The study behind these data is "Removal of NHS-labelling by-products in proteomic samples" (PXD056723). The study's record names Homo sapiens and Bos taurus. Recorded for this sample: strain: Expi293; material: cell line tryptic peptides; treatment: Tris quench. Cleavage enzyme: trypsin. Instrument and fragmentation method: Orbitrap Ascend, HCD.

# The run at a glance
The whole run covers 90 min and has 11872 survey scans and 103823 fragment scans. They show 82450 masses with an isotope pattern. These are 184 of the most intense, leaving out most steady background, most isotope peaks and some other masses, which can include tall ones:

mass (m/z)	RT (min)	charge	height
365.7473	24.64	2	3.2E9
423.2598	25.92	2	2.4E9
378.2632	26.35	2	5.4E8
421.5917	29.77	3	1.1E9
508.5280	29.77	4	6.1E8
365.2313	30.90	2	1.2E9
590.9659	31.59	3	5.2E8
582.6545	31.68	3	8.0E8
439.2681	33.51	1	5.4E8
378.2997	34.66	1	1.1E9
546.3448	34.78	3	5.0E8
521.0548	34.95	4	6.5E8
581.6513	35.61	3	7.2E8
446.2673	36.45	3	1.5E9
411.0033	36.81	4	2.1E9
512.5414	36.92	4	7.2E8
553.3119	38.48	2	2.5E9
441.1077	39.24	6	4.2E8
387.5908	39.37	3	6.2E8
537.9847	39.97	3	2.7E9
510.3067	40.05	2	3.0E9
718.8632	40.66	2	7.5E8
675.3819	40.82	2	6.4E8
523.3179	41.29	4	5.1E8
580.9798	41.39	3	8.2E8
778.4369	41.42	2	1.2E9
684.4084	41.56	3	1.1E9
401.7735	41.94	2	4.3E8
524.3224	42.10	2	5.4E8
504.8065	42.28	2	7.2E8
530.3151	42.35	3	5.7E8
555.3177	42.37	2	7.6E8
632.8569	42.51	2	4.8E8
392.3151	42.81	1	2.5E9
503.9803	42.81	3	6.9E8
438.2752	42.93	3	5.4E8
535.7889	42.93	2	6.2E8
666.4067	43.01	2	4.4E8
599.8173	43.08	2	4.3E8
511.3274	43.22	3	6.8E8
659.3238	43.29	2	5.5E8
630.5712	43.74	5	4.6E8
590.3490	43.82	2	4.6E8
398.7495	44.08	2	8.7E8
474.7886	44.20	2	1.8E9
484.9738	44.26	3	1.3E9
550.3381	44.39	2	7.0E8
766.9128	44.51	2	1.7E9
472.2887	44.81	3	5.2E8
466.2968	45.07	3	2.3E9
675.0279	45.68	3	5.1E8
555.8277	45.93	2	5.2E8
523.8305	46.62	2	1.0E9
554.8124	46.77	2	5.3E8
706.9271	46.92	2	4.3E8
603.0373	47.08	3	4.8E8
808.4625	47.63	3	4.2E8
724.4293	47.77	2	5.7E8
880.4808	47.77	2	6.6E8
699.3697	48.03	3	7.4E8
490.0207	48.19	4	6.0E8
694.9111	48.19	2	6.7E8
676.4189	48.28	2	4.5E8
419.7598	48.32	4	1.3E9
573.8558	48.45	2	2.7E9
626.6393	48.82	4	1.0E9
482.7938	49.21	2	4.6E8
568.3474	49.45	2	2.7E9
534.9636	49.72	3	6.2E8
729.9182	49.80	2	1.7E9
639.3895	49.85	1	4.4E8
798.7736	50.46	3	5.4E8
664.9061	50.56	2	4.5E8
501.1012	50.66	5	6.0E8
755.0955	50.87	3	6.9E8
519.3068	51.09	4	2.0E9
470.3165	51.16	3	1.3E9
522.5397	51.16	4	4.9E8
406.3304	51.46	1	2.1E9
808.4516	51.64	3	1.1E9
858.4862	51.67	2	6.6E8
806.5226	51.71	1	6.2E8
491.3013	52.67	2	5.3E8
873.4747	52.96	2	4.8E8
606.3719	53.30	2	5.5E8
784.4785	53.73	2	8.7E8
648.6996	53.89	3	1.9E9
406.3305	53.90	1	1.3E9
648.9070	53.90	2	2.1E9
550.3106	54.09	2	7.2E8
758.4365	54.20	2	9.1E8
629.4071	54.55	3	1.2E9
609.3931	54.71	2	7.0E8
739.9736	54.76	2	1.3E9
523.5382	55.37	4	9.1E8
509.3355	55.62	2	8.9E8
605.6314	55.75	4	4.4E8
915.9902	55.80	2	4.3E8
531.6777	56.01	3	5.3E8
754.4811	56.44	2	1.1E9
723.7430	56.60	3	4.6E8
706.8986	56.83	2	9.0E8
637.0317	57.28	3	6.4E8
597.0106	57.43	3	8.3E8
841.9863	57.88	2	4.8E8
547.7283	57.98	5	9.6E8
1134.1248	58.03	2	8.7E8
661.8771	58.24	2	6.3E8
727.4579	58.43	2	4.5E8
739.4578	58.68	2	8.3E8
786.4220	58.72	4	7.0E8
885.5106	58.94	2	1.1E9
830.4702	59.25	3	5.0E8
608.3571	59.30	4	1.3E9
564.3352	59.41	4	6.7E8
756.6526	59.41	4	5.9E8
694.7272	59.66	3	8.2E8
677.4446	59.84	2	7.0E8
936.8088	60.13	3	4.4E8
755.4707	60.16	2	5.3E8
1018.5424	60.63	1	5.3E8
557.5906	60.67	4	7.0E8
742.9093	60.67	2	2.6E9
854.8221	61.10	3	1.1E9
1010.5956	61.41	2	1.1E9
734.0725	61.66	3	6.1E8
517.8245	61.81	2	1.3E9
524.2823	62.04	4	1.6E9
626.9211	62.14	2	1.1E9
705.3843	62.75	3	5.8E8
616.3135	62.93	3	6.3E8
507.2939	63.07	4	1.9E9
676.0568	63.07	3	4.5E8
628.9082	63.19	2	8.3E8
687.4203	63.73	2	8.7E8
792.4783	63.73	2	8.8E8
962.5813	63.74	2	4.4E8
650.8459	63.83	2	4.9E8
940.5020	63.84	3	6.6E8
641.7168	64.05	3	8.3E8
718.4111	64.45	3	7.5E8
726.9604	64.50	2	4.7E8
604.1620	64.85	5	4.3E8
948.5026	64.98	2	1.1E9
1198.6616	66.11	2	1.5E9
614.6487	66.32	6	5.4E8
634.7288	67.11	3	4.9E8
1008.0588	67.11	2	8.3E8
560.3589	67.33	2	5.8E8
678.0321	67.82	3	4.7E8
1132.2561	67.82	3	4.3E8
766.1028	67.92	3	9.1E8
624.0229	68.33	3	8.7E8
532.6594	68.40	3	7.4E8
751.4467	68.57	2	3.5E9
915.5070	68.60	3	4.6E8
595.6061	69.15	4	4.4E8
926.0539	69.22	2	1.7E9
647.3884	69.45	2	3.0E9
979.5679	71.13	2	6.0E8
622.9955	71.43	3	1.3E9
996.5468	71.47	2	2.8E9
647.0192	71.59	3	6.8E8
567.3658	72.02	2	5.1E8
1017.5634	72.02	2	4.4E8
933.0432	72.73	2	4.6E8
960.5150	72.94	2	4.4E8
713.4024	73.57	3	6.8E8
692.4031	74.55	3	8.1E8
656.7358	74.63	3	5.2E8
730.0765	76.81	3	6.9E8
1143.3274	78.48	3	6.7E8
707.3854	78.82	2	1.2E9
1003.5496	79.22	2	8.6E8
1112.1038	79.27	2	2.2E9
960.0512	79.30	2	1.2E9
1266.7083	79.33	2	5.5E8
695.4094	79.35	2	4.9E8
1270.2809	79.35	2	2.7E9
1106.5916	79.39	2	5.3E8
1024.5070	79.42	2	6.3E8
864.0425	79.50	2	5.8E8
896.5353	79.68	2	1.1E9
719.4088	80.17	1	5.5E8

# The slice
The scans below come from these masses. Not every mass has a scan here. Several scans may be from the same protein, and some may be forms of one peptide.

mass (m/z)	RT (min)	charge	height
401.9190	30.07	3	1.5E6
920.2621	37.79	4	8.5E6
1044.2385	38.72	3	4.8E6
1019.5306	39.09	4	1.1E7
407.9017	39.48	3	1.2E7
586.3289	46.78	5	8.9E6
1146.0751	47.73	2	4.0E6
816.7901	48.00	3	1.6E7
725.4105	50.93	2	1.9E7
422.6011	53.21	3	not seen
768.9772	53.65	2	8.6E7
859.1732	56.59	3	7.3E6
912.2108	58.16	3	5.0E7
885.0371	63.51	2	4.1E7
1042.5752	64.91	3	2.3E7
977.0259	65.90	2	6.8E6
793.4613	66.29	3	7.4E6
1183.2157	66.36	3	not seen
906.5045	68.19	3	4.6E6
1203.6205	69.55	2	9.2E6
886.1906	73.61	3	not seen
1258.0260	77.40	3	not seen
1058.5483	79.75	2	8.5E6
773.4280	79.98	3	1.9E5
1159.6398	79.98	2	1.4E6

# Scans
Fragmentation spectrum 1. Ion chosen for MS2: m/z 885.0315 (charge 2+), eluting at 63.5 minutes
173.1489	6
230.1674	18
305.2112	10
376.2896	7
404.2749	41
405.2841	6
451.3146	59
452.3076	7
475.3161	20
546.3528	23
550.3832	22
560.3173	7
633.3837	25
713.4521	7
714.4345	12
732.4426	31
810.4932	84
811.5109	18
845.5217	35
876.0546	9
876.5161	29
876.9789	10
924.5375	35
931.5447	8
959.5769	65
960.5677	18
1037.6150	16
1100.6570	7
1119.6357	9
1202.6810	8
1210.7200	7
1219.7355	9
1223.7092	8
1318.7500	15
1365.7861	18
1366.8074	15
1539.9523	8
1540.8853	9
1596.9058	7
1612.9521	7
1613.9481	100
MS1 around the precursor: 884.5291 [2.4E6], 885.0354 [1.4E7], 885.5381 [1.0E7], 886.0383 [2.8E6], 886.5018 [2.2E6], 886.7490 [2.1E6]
Putative peptide: (tmtpro)-VAASVLNPYVK(tmtpro), near certain, 99%
Identified fragments: 451.31 is y1 | 550.38 is y2 | 713.45 is y3 | 810.49 is y4 | 924.54 is y5 | 1037.62 is y6 | 1223.71 is y8 | 1365.79 is y10 | 404.27 is b1 | 475.32 is b2 | 546.35 is b3 | 633.38 is b4 | 732.44 is b5 | 845.52 is b6 | 959.58 is b7 | 1318.75 is b10 | 714.43 is b5-H2O | 1202.68 is b9-NH3 | 376.29 is a1 | 876.52 is p-NH3++ | 305.21 is intact tag

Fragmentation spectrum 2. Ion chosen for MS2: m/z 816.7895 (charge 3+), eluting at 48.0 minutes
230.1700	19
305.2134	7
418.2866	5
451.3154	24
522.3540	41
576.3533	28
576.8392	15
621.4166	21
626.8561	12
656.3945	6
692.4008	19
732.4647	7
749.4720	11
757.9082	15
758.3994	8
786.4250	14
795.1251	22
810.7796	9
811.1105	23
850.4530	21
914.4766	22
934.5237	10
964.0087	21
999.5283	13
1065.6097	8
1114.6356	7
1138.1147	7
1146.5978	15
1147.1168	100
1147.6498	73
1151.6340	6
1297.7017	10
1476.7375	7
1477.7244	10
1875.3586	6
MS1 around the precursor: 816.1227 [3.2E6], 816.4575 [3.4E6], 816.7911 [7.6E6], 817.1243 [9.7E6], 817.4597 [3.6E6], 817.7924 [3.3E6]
Putative peptide: (tmtpro)-LK(tmtpro)EGDTMMGQQVAK(tmtpro), near certain, 99%
Identified fragments: 451.32 is y1 | 522.35 is y2 | 621.42 is y3 | 749.47 is y4 | 1065.61 is y7 | 1297.70 is y9 | 576.35 is b5++ | 692.40 is b7++ | 757.91 is b8++ | 786.43 is b9++ | 850.45 is b10++ | 914.48 is b11++ | 964.01 is b12++ | 999.53 is b13++ | 732.46 is y4-NH3 | 810.78 is p-H2O+++ | 811.11 is p-NH3+++ | 305.21 is intact tag

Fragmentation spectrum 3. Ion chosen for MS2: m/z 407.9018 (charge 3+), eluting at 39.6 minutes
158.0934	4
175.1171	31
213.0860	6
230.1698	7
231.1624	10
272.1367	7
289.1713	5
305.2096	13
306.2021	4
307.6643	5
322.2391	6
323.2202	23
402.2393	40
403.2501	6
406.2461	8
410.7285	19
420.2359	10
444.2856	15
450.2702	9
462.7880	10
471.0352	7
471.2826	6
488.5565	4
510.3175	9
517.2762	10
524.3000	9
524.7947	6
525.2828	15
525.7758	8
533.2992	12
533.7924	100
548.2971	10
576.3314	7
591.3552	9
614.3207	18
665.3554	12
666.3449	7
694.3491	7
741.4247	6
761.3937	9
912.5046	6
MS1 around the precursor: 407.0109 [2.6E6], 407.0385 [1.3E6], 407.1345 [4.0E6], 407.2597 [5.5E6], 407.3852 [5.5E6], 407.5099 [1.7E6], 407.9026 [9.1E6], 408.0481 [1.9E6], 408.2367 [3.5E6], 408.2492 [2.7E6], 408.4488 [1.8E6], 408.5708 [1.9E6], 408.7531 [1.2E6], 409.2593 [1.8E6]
Putative peptide: (tmtpro)-RFPDLNR, near certain, 99%
Identified fragments: 175.12 is y1 | 402.24 is y3 | 517.28 is y4 | 614.32 is y5 | 307.66 is y5++ | 761.39 is y6 | 231.16 is b1++ | 410.73 is b4++ | 524.30 is b6++ | 158.09 is y1-NH3 | 272.14 is y2-NH3 | 591.36 is b2-NH3 | 305.21 is intact tag

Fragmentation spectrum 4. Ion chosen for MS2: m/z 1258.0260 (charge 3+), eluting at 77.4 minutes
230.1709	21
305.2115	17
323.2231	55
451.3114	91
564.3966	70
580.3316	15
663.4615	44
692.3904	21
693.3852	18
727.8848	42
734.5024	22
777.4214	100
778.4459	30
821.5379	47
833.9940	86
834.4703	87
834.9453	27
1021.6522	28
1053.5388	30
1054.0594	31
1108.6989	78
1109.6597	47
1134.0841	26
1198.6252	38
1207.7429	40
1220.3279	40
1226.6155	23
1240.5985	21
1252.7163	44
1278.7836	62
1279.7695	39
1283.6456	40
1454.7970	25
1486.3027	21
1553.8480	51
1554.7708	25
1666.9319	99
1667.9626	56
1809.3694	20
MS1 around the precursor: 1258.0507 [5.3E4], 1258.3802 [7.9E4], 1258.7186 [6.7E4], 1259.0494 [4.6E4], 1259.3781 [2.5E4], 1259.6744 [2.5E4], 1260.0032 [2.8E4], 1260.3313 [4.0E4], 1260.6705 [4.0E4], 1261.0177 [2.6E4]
Putative peptide: (tmtpro)-K(tmtpro)GEQMNSAVLPEMENQVAVSSLSAVIK(tmtpro), near certain, 99%
Identified fragments: 451.31 is y1 | 564.40 is y2 | 663.46 is y3 | 734.50 is y4 | 821.54 is y5 | 1021.65 is y7 | 1108.70 is y8 | 1207.74 is y9 | 1278.78 is y10 | 692.39 is b7++ | 1454.80 is b8 | 727.88 is b8++ | 1553.85 is b9 | 777.42 is b9++ | 1666.93 is b10 | 1134.08 is b15++ | 305.21 is intact tag

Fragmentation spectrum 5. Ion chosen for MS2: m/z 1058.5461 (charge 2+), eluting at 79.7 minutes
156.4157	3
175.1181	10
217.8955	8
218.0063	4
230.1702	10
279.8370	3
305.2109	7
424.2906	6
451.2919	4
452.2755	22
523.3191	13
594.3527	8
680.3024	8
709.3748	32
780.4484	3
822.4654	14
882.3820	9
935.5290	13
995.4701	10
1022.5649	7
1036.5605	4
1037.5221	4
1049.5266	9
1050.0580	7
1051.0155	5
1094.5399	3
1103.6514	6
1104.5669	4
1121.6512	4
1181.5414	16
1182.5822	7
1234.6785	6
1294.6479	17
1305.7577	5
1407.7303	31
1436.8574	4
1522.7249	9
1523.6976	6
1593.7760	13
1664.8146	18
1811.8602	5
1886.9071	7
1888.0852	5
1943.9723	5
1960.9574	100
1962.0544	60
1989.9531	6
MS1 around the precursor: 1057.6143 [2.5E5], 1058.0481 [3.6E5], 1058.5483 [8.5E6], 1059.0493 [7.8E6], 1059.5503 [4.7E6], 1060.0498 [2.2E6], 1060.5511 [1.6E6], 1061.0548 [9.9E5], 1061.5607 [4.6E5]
Putative peptide: (tmtpro)-FAADIISVLAMTMSGER, near certain, 99%
Identified fragments: 175.12 is y1 | 680.30 is y6 | 882.38 is y8 | 995.47 is y9 | 1094.54 is y10 | 1294.65 is y12 | 1407.73 is y13 | 1593.78 is y15 | 1664.81 is y16 | 452.28 is b1 | 523.32 is b2 | 594.35 is b3 | 709.37 is b4 | 822.47 is b5 | 1022.56 is b7 | 1121.65 is b8 | 1305.76 is b10 | 1103.65 is b8-H2O | 424.29 is a1 | 1050.06 is p-NH3++ | 305.21 is intact tag

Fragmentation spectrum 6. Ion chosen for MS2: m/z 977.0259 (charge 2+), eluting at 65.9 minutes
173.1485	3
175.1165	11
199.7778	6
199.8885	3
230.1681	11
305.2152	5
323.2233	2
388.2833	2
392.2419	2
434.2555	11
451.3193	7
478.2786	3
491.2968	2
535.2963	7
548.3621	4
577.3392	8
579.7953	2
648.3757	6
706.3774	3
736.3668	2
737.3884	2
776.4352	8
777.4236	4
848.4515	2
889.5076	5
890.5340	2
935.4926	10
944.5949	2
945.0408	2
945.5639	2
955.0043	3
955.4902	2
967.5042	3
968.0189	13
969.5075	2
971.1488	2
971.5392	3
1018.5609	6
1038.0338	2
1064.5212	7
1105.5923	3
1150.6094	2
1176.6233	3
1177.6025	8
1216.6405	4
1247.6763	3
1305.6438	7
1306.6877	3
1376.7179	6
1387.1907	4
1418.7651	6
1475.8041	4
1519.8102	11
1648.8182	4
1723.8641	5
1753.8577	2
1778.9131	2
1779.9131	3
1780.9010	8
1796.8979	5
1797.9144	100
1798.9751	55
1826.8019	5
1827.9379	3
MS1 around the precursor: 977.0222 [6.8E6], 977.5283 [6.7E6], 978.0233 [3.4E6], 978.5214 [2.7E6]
Putative peptide: (tmtpro)-ETLQLESAAEVGFVR, near certain, 99%
Identified fragments: 175.12 is y1 | 478.28 is y4 | 577.34 is y5 | 706.38 is y6 | 777.42 is y7 | 848.45 is y8 | 935.49 is y9 | 1064.52 is y10 | 1177.60 is y11 | 1305.64 is y12 | 1418.77 is y13 | 1519.81 is y14 | 434.26 is b1 | 535.30 is b2 | 648.38 is b3 | 776.44 is b4 | 889.51 is b5 | 1018.56 is b6 | 1105.59 is b7 | 1176.62 is b8 | 1247.68 is b9 | 1376.72 is b10 | 1475.80 is b11 | 1778.91 is b14 | 968.02 is p-H2O++ | 1779.91 is b14 isotope

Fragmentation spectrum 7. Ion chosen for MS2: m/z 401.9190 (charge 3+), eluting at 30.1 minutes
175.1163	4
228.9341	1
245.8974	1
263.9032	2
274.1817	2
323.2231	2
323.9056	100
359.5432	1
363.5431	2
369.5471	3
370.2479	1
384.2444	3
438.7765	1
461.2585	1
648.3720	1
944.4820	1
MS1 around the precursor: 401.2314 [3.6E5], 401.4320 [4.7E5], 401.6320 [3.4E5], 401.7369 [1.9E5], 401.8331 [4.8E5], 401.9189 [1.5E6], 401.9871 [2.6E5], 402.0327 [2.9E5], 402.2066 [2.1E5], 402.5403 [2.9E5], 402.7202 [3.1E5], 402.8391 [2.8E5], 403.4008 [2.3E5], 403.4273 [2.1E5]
Putative peptide: unassigned

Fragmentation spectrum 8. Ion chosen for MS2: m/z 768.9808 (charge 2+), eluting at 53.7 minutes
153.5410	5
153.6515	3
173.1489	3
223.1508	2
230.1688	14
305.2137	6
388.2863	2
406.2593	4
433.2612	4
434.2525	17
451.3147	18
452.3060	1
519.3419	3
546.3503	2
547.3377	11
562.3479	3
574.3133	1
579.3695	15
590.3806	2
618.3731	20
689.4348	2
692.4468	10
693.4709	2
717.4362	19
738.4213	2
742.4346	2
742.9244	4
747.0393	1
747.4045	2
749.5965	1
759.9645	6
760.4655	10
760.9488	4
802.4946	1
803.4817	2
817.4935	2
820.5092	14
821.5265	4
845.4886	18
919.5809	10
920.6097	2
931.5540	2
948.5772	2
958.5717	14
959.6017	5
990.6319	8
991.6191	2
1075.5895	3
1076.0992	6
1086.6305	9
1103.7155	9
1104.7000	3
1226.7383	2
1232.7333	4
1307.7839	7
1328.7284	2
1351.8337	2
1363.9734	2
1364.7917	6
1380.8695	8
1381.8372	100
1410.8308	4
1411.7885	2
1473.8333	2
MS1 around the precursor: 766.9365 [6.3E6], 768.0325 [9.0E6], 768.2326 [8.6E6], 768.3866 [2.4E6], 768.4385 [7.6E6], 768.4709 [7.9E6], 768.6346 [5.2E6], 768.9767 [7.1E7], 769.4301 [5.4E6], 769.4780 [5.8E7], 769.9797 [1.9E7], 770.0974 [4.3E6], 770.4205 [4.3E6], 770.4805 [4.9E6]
Putative peptide: (tmtpro)-ELAVQIQK(tmtpro), near certain, 99%
Identified fragments: 451.31 is y1 | 579.37 is y2 | 692.45 is y3 | 820.51 is y4 | 919.58 is y5 | 990.63 is y6 | 1103.72 is y7 | 434.25 is b1 | 547.34 is b2 | 618.37 is b3 | 717.44 is b4 | 845.49 is b5 | 958.57 is b6 | 1086.63 is b7 | 562.35 is y2-NH3 | 803.48 is y4-NH3 | 406.26 is a1 | 519.34 is a2 | 590.38 is a3 | 759.96 is p-H2O++ | 760.47 is p-NH3++ | 305.21 is intact tag

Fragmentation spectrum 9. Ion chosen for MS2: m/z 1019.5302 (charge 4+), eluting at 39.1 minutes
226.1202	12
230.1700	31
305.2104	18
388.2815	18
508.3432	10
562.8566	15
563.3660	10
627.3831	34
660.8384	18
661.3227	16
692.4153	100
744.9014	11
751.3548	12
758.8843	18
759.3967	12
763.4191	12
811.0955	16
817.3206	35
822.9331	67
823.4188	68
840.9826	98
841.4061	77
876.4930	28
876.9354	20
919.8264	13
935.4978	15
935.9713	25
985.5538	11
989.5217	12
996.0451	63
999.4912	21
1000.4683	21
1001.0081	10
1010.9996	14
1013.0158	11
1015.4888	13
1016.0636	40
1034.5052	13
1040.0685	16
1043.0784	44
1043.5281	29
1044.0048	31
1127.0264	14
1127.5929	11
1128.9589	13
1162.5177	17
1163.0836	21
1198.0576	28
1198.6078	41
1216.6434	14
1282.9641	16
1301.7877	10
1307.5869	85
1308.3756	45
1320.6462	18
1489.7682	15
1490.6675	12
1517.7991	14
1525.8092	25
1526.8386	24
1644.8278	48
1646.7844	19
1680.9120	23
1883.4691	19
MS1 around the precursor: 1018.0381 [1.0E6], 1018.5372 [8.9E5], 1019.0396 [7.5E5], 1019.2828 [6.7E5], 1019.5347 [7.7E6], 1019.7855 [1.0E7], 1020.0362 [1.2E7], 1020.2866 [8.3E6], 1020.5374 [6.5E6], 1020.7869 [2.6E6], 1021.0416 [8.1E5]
Putative peptide: (ac)-MEEGGRDK(tmtpro)APVQPQQSPAAAPGGTDEK(tmtpro)PSGK(tmtpro), very likely, 90%
Identified fragments: 508.34 is y2 | 692.42 is y4 | 562.86 is y5++ | 627.38 is y6++ | 1526.84 is y9 | 1680.91 is y11 | 840.98 is y11++ | 876.49 is y12++ | 996.05 is y15++ | 811.10 is y19+++ | 817.32 is b7 | 1320.65 is b9 | 660.84 is b9++ | 758.88 is b11++ | 1644.83 is b12 | 822.93 is b12++ | 999.49 is b15++ | 1034.51 is b16-NH3++ | 305.21 is intact tag

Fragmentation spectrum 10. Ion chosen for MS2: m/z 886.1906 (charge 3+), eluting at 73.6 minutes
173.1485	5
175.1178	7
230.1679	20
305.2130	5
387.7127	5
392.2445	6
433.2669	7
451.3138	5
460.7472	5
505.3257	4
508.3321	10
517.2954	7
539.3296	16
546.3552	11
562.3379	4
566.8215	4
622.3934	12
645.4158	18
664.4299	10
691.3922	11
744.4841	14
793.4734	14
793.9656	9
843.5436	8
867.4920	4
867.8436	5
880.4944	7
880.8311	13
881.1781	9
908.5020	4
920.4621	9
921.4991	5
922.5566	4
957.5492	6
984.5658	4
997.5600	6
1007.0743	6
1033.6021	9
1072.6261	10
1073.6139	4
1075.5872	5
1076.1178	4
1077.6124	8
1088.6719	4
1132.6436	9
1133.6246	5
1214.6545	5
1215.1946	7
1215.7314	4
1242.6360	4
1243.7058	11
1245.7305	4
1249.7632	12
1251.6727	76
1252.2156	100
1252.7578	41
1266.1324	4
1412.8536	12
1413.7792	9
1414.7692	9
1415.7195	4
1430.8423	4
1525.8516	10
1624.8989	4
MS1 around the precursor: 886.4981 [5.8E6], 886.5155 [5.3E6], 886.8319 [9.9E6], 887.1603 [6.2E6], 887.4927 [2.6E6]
Putative peptide: (tmtpro)-QIVLEK(tmtpro)EETEELK(tmtpro)R, very likely, 90%
Identified fragments: 175.12 is y1 | 433.27 is b1 | 546.36 is b2 | 645.42 is b3 | 997.56 is y11-H2O++ | 305.21 is intact tag

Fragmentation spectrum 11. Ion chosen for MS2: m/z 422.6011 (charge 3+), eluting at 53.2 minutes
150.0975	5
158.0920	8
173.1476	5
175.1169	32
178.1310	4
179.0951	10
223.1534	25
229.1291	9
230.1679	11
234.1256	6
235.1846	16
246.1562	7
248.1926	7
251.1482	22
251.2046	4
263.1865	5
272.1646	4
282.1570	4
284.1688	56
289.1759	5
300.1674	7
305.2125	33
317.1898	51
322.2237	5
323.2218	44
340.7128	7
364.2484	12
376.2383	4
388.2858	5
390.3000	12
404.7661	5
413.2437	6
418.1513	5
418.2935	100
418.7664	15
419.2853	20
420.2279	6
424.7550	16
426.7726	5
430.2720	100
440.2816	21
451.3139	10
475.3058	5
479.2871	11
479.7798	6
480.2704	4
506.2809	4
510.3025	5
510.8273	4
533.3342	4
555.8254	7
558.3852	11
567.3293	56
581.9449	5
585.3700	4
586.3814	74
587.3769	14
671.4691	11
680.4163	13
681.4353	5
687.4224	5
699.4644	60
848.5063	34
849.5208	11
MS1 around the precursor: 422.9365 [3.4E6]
Putative peptide: (tmtpro)-LPALHIAAR, near certain, 99%
Identified fragments: 175.12 is y1 | 246.16 is y2 | 317.19 is y3 | 430.27 is y4 | 567.33 is y5 | 284.17 is y5++ | 680.42 is y6 | 340.71 is y6++ | 848.51 is y8 | 424.76 is y8++ | 418.29 is b1 | 586.38 is b3 | 699.46 is b4 | 418.77 is b5++ | 475.31 is b6++ | 510.83 is b7++ | 158.09 is y1-NH3 | 229.13 is y2-NH3 | 300.17 is y3-NH3 | 413.24 is y4-NH3 | 390.30 is a1 | 558.39 is a3 | 671.47 is a4 | 223.15 is internal LH-CO | 251.15 is internal LH | 305.21 is intact tag

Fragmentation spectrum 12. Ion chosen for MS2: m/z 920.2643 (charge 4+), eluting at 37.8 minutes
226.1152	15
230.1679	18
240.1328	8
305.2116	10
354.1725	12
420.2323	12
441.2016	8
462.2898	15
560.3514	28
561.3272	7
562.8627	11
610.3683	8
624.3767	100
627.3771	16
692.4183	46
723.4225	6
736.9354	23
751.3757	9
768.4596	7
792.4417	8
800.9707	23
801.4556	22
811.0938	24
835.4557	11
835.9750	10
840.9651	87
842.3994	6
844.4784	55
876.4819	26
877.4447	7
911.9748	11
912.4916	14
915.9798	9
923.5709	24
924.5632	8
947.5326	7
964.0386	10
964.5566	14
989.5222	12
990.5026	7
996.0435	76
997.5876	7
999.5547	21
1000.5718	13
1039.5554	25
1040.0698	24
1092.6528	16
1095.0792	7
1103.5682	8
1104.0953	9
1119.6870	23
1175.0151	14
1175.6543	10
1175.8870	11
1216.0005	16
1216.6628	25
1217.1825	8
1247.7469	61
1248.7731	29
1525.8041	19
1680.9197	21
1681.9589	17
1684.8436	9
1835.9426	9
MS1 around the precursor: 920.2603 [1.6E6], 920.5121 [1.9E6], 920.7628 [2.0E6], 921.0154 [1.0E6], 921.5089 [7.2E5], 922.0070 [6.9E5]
Compared with scan 9, this peptide measures about 397.06 Da lighter. Shared peaks include that scan's y4, y5++, y6++, y11, y11++, y12++, y15++ and y19+++. Shifted by that mass, divided by the ion's charge: scan 9's b9 to 923.57 (b3 here), b11++ to 560.35 (b5++ here), b12 to 1247.75 (b6 here), b15++ to 800.97 (b9++ here).
Putative peptide: (tmtpro)-DK(tmtpro)APVQPQQSPAAAPGGTDEK(tmtpro)PSGK(tmtpro), near certain, 99%
Identified fragments: 692.42 is y4 | 562.86 is y5++ | 627.38 is y6++ | 792.44 is y10++ | 1680.92 is y11 | 840.97 is y11++ | 876.48 is y12++ | 947.53 is y14++ | 996.04 is y15++ | 1039.56 is y16++ | 811.09 is y19+++ | 420.23 is b1 | 923.57 is b3 | 462.29 is b3++ | 1119.69 is b5 | 560.35 is b5++ | 1247.75 is b6 | 624.38 is b6++ | 736.94 is b8++ | 800.97 is b9++ | 844.48 is b10++ | 964.04 is b13++ | 999.55 is b14++ | 1095.08 is y17-NH3++ | 226.12 is internal QP | 240.13 is internal PAA | 354.17 is internal QPQ | 441.20 is internal PQQS | 305.21 is intact tag

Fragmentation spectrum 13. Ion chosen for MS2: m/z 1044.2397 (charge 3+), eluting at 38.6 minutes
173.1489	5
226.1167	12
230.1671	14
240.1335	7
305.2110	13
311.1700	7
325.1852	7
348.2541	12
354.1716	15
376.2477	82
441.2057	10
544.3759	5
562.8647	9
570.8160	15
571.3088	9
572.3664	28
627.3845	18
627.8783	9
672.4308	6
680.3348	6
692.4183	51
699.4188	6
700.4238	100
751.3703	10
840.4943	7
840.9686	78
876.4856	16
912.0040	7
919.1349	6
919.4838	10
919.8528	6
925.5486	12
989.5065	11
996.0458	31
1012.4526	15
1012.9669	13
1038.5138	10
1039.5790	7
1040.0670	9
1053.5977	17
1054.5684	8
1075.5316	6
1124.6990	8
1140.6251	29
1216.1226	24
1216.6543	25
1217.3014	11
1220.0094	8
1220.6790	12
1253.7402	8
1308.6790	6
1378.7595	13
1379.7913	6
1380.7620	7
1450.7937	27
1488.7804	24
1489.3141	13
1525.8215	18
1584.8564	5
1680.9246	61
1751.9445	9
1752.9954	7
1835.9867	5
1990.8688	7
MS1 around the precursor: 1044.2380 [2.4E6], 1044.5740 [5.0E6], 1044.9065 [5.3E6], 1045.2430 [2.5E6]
Relative to scan 12, the neutral mass is about 547.33 Da lighter. The peaks in common include scan 12's y4, y5++, y6++, y11, y11++, y12++, y15++ and y16++. Shifted by that mass: scan 12's b3 to 376.25 (b1 here), b5 to 572.37 (b3 here), b6 to 700.42 (b4 here).
Putative peptide: (tmtpro)-APVQPQQSPAAAPGGTDEK(tmtpro)PSGK(tmtpro), near certain, 99%
Identified fragments: 692.42 is y4 | 562.86 is y5++ | 1253.74 is y6 | 627.38 is y6++ | 1680.92 is y11 | 840.97 is y11++ | 1751.94 is y12 | 876.49 is y12++ | 912.00 is y13++ | 996.05 is y15++ | 1039.58 is y16++ | 376.25 is b1 | 572.37 is b3 | 700.42 is b4 | 925.55 is b6 | 1053.60 is b7 | 1140.63 is b8 | 1450.79 is b12 | 348.25 is a1 | 544.38 is a3 | 672.43 is a4 | 226.12 is internal QP | 240.13 is internal PAA | 311.17 is internal PAAA | 325.19 is internal PVQ | 354.17 is internal QPQ | 441.21 is internal PQQS | 305.21 is intact tag

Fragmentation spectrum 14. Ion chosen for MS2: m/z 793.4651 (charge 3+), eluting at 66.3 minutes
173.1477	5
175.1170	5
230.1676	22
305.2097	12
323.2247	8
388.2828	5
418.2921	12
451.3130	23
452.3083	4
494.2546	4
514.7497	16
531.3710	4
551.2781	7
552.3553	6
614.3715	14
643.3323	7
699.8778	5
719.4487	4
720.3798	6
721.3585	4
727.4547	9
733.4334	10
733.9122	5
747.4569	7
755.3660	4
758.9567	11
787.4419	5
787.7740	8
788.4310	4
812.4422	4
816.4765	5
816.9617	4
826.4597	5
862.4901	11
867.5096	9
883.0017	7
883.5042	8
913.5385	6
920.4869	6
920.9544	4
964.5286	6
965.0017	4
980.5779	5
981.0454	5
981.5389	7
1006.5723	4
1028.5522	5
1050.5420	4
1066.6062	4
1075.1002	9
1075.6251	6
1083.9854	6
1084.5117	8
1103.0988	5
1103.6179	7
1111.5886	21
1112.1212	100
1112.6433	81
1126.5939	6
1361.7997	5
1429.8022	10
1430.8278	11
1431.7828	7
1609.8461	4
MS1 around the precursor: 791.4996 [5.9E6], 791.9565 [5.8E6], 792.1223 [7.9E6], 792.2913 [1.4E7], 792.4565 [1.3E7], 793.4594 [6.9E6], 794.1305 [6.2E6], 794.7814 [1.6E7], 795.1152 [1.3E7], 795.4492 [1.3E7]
Putative peptide: (tmtpro)-LLTDDGNK(tmtpro)WLYK(tmtpro), near certain, 99%
Identified fragments: 451.31 is y1 | 614.37 is y2 | 727.45 is y3 | 913.54 is y4 | 758.96 is y7++ | 816.48 is y8++ | 981.05 is y11++ | 418.29 is b1 | 531.37 is b2 | 747.46 is b4 | 862.49 is b5 | 733.43 is b8++ | 826.46 is b9++ | 883.00 is b10++ | 964.53 is b11++ | 787.44 is p-H2O+++ | 787.77 is p-NH3+++ | 305.21 is intact tag | 883.50 is b10++ isotope | 981.54 is y11++ isotope

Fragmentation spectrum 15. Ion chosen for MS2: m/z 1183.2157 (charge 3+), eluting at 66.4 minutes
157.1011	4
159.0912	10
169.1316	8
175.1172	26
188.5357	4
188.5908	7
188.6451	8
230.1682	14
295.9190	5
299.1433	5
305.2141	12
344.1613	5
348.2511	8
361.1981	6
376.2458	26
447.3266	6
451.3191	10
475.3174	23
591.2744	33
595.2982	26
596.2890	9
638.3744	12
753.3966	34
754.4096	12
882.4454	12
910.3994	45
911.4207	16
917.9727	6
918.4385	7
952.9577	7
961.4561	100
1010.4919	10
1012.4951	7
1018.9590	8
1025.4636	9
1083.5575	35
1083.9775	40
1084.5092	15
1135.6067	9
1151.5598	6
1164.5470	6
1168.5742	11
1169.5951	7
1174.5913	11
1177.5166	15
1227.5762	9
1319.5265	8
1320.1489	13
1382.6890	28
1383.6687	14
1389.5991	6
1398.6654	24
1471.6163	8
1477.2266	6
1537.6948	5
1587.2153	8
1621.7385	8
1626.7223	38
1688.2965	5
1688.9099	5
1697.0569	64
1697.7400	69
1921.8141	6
Putative peptide: (tmtpro)-AVYDEQGTVDEDSPVLTQDRDWEAYWR, near certain, 99%
Identified fragments: 175.12 is y1 | 361.20 is y2 | 595.30 is y4 | 910.40 is y6 | 1025.46 is y7 | 591.27 is y8++ | 961.46 is y15++ | 1018.96 is y16++ | 376.25 is b1 | 475.32 is b2 | 638.37 is b3 | 753.40 is b4 | 882.45 is b5 | 1010.49 is b6 | 1168.57 is b8 | 1382.69 is b10 | 1626.72 is b12 | 1621.74 is y12-NH3 | 952.96 is y15-NH3++ | 1389.60 is y23-NH3++ | 1151.56 is b8-NH3 | 348.25 is a1 | 447.33 is a2 | 1177.52 is p-NH3+++ | 159.09 is imm(W) | 305.21 is intact tag

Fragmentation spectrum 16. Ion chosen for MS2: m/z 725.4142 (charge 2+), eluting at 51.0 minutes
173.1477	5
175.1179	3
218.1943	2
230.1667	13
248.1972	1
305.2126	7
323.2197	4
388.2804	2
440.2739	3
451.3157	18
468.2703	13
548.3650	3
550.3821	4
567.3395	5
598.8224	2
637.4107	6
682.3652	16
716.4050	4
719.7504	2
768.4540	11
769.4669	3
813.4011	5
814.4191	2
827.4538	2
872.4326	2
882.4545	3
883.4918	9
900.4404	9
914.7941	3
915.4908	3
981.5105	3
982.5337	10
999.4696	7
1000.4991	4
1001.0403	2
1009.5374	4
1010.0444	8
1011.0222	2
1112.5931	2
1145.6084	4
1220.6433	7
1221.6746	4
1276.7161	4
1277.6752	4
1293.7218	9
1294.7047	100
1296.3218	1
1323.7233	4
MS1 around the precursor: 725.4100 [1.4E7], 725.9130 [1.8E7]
Putative peptide: (tmtpro)-YVDMSVK(tmtpro), near certain, 99%
Identified fragments: 451.32 is y1 | 550.38 is y2 | 637.41 is y3 | 768.45 is y4 | 883.49 is y5 | 982.53 is y6 | 468.27 is b1 | 567.34 is b2 | 682.37 is b3 | 813.40 is b4 | 900.44 is b5 | 981.51 is b6-H2O | 440.27 is a1 | 716.41 is p-H2O++ | 305.21 is intact tag

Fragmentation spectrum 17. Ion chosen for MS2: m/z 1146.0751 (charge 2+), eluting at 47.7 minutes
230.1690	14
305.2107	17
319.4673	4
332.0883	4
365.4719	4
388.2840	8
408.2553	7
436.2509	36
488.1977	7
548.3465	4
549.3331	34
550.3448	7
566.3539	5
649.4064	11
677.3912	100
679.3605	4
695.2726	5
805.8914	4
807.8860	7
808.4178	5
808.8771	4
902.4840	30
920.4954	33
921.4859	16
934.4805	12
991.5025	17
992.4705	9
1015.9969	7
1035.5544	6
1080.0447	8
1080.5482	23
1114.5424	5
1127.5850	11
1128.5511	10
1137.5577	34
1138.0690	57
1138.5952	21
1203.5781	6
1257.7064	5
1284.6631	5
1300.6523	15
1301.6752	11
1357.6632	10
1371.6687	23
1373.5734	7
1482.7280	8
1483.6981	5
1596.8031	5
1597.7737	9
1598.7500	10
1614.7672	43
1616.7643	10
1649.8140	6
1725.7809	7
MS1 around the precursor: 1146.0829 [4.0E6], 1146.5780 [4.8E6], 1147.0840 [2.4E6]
Putative peptide: (tmtpro)-MLQPC(cam)GPPADK(tmtpro)PEEN, near certain, 99%
Identified fragments: 488.20 is y4 | 920.50 is y5 | 1300.65 is y9 | 1357.66 is y10 | 679.36 is y10++ | 1614.77 is y12 | 807.89 is y12++ | 436.25 is b1 | 549.33 is b2 | 677.39 is b3 | 934.48 is b5 | 991.50 is b6 | 1371.67 is b10 | 902.48 is b11++ | 1080.04 is b14++ | 1597.77 is y12-NH3 | 1725.78 is y13-NH3 | 408.26 is a1 | 649.41 is a3 | 1137.56 is p-NH3++ | 305.21 is intact tag | 1138.07 is p-NH3++ isotope

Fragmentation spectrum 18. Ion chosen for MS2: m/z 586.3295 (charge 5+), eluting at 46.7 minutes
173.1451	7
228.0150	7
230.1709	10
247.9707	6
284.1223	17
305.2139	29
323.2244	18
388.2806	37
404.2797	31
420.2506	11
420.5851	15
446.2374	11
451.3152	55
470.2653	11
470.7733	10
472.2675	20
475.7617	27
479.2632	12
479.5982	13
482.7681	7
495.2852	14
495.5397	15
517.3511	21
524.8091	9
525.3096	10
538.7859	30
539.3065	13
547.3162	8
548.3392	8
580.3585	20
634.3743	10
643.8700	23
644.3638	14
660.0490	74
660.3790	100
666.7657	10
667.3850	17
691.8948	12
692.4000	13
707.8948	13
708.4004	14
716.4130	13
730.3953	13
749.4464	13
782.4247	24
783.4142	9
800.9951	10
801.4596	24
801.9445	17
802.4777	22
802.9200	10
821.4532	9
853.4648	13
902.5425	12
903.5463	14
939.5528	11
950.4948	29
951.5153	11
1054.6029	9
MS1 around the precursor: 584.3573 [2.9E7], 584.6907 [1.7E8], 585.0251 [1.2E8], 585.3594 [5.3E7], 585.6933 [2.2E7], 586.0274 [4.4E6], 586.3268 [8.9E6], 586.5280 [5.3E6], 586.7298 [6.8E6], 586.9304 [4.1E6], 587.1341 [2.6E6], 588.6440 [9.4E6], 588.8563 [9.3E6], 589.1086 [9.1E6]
Putative peptide: (tmtpro)-VLPGMHHPIQMK(tmtpro)PADSEK(tmtpro), near certain, 99%
Identified fragments: 451.32 is y1 | 580.36 is y2 | 667.39 is y3 | 782.42 is y4 | 853.46 is y5 | 950.49 is y6 | 475.76 is y6++ | 821.45 is y9++ | 404.28 is b1 | 802.48 is b5 | 939.55 is b6 | 470.27 is b6++ | 643.87 is b9++ | 707.89 is b10++ | 472.27 is b10+++ | 660.05 is b12+++ | 692.40 is b13+++ | 284.12 is internal PAD | 902.54 is internal PIQMK(tmtpro) | 305.21 is intact tag | 660.38 is b12+++ isotope | 708.40 is b10++ isotope

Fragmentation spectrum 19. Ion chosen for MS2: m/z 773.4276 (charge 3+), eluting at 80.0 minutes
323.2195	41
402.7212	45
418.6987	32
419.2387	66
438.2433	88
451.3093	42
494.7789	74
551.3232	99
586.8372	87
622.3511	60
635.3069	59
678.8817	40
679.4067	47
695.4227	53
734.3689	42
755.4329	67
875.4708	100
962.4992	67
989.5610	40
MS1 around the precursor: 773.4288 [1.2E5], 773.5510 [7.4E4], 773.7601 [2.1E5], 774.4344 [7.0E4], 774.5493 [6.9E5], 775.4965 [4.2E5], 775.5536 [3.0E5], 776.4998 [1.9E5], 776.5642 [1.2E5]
Putative peptide: (tmtpro)-GEAIEAILAALEVVSEPFR, very likely, 90%
Identified fragments: 419.24 is y3 | 635.31 is y5 | 734.37 is y6 | 962.50 is y8 | 875.47 is b6

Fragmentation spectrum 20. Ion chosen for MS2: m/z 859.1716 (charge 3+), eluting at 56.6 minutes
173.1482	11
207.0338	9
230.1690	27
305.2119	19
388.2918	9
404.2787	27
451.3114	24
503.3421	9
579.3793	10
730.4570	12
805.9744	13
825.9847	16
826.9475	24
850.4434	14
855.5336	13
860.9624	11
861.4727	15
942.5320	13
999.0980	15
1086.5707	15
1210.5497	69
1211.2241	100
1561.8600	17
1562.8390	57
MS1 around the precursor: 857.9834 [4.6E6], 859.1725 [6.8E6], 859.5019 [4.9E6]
Putative peptide: (tmtpro)-VVGAVGSDEK(tmtpro)VAYLQK(tmtpro), very likely, 90%
Identified fragments: 451.31 is y1 | 579.38 is y2 | 855.53 is y4 | 404.28 is b1 | 503.34 is b2 | 942.53 is b13++ | 999.10 is b14++ | 305.21 is intact tag

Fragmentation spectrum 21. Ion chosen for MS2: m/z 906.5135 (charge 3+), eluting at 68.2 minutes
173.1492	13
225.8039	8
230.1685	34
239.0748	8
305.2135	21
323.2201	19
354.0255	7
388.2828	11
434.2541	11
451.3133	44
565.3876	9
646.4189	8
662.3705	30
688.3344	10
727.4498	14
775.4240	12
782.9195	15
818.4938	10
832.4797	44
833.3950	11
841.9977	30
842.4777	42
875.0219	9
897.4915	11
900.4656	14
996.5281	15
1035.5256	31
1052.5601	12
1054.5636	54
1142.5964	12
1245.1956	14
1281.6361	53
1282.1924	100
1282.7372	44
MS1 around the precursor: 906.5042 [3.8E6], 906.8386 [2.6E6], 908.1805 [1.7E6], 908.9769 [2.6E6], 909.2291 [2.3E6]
Putative peptide: (tmtpro)-ELDIMEPK(tmtpro)VPDDIYK(tmtpro), very likely, 90%
Identified fragments: 451.31 is y1 | 727.45 is y3 | 842.48 is y4 | 1054.56 is y6 | 842.00 is y9++ | 434.25 is b1 | 662.37 is b3 | 1035.53 is b6 | 832.48 is b9++ | 1052.56 is b13++ | 305.21 is intact tag

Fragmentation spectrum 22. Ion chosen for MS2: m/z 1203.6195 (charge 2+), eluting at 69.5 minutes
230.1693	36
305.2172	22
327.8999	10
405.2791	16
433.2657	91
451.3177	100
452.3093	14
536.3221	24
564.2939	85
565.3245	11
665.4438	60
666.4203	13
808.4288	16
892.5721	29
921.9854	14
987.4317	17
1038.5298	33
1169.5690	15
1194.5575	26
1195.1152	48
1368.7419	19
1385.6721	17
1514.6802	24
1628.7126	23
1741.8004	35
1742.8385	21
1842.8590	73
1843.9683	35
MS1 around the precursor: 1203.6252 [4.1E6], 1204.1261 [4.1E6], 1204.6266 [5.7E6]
Putative peptide: (tmtpro)-QMPFTEMSEENITIK(tmtpro), near certain, 99%
Identified fragments: 451.32 is y1 | 665.44 is y3 | 892.57 is y5 | 1368.74 is y9 | 921.99 is y13++ | 433.27 is b1 | 808.43 is b4 | 1038.53 is b6 | 1169.57 is b7 | 1514.68 is b10 | 1628.71 is b11 | 1741.80 is b12 | 1842.86 is b13 | 405.28 is a1 | 536.32 is a2 | 1195.12 is p-NH3++

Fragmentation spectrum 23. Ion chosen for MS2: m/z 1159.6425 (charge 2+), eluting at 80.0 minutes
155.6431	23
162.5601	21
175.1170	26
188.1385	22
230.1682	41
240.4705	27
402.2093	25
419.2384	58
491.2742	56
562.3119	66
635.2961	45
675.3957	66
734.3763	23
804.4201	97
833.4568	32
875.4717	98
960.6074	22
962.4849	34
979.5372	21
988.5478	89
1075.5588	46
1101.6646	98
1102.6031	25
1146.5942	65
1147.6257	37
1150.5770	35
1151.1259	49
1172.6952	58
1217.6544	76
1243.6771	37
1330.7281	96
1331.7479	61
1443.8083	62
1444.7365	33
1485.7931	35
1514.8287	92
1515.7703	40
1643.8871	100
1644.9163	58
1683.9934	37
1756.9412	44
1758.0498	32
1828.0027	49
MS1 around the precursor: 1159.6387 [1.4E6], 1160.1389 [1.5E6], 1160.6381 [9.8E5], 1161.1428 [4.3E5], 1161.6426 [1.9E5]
Same neutral mass as scan 19, in a different charge state and at about the same time. Recurring here: scan 19's b6, y3, y6 and y8.
Putative peptide: (tmtpro)-GEAIEAILAALEVVSEPFR, near certain, 99%
Identified fragments: 175.12 is y1 | 419.24 is y3 | 734.38 is y6 | 833.46 is y7 | 962.48 is y8 | 1075.56 is y9 | 1146.59 is y10 | 1217.65 is y11 | 1330.73 is y12 | 1443.81 is y13 | 1514.83 is y14 | 1643.89 is y15 | 1756.94 is y16 | 1828.00 is y17 | 491.27 is b2 | 562.31 is b3 | 675.40 is b4 | 875.47 is b6 | 988.55 is b7 | 1683.99 is b14 | 402.21 is y3-NH3 | 1151.13 is p-NH3++

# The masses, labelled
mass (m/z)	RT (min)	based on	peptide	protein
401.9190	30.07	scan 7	unknown	-
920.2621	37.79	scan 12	(tmtpro)-DK(tmtpro)APVQPQQSPAAAPGGTDEK(tmtpro)PSGK(tmtpro)	PSMD2
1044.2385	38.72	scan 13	(tmtpro)-APVQPQQSPAAAPGGTDEK(tmtpro)PSGK(tmtpro)	PSMD2
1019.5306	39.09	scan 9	(ac)-MEEGGRDK(tmtpro)APVQPQQSPAAAPGGTDEK(tmtpro)PSGK(tmtpro)	PSMD2
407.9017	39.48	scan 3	(tmtpro)-RFPDLNR	MSH2 (or a close relative)
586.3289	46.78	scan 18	(tmtpro)-VLPGMHHPIQMK(tmtpro)PADSEK(tmtpro)	CELF1
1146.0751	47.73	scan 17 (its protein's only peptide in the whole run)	(tmtpro)-MLQPC(cam)GPPADK(tmtpro)PEEN	SF3B5 (rests on one peptide)
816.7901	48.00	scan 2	(tmtpro)-LK(tmtpro)EGDTMMGQQVAK(tmtpro)	PTGR1
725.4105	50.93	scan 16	(tmtpro)-YVDMSVK(tmtpro)	ATP5PO
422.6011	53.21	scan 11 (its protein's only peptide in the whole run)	(tmtpro)-LPALHIAAR	ANK3 (or a close relative) (rests on one peptide)
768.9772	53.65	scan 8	(tmtpro)-ELAVQIQK(tmtpro)	EIF4A3
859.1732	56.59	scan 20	(tmtpro)-VVGAVGSDEK(tmtpro)VAYLQK(tmtpro)	PTGR1
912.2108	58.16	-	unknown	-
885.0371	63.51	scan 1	(tmtpro)-VAASVLNPYVK(tmtpro)	ATP5PO
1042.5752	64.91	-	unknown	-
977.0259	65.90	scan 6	(tmtpro)-ETLQLESAAEVGFVR	MSH2
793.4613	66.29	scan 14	(tmtpro)-LLTDDGNK(tmtpro)WLYK(tmtpro)	PSMD2
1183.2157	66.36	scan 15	(tmtpro)-AVYDEQGTVDEDSPVLTQDRDWEAYWR	DNAJC9
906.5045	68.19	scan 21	(tmtpro)-ELDIMEPK(tmtpro)VPDDIYK(tmtpro)	PSMD2
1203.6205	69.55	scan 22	(tmtpro)-QMPFTEMSEENITIK(tmtpro)	MSH2
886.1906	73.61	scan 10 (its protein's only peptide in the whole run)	(tmtpro)-QIVLEK(tmtpro)EETEELK(tmtpro)R	XRCC6 (rests on one peptide)
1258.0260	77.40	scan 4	(tmtpro)-K(tmtpro)GEQMNSAVLPEMENQVAVSSLSAVIK(tmtpro)	MSH2
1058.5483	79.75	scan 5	(tmtpro)-FAADIISVLAMTMSGER	PSMD2
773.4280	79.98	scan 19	(tmtpro)-GEAIEAILAALEVVSEPFR	PSMD2
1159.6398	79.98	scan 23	(tmtpro)-GEAIEAILAALEVVSEPFR	PSMD2

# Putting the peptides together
- Scans 1 and 16: 2 peptides of ATP synthase peripheral stalk subunit OSCP, mitochondrial (ATP5PO, P48047). These scans cover residues 74-84 and 193-199 of its 213 residues.
- Scans 2 and 20: 2 peptides of Prostaglandin reductase 1 (PTGR1, Q14914). These scans cover residues 57-70 and 169-184 of its 329 residues.
- Scans 3, 4, 6 and 22: 4 peptides of DNA mismatch repair protein Msh2 (MSH2, P43246). These scans cover residues 7-21, 249-275, 383-389 and 893-907 of its 934 residues. 1 of the peptides could also come from a close relative.
- Scans 5, 9, 12, 13, 14, 19, 21 and 23: 7 peptides of 26S proteasome non-ATPase regulatory subunit 2 (PSMD2, Q13200). These scans cover residues 1-31, 121-137, 336-350, 390-401 and 570-588 of its 908 residues.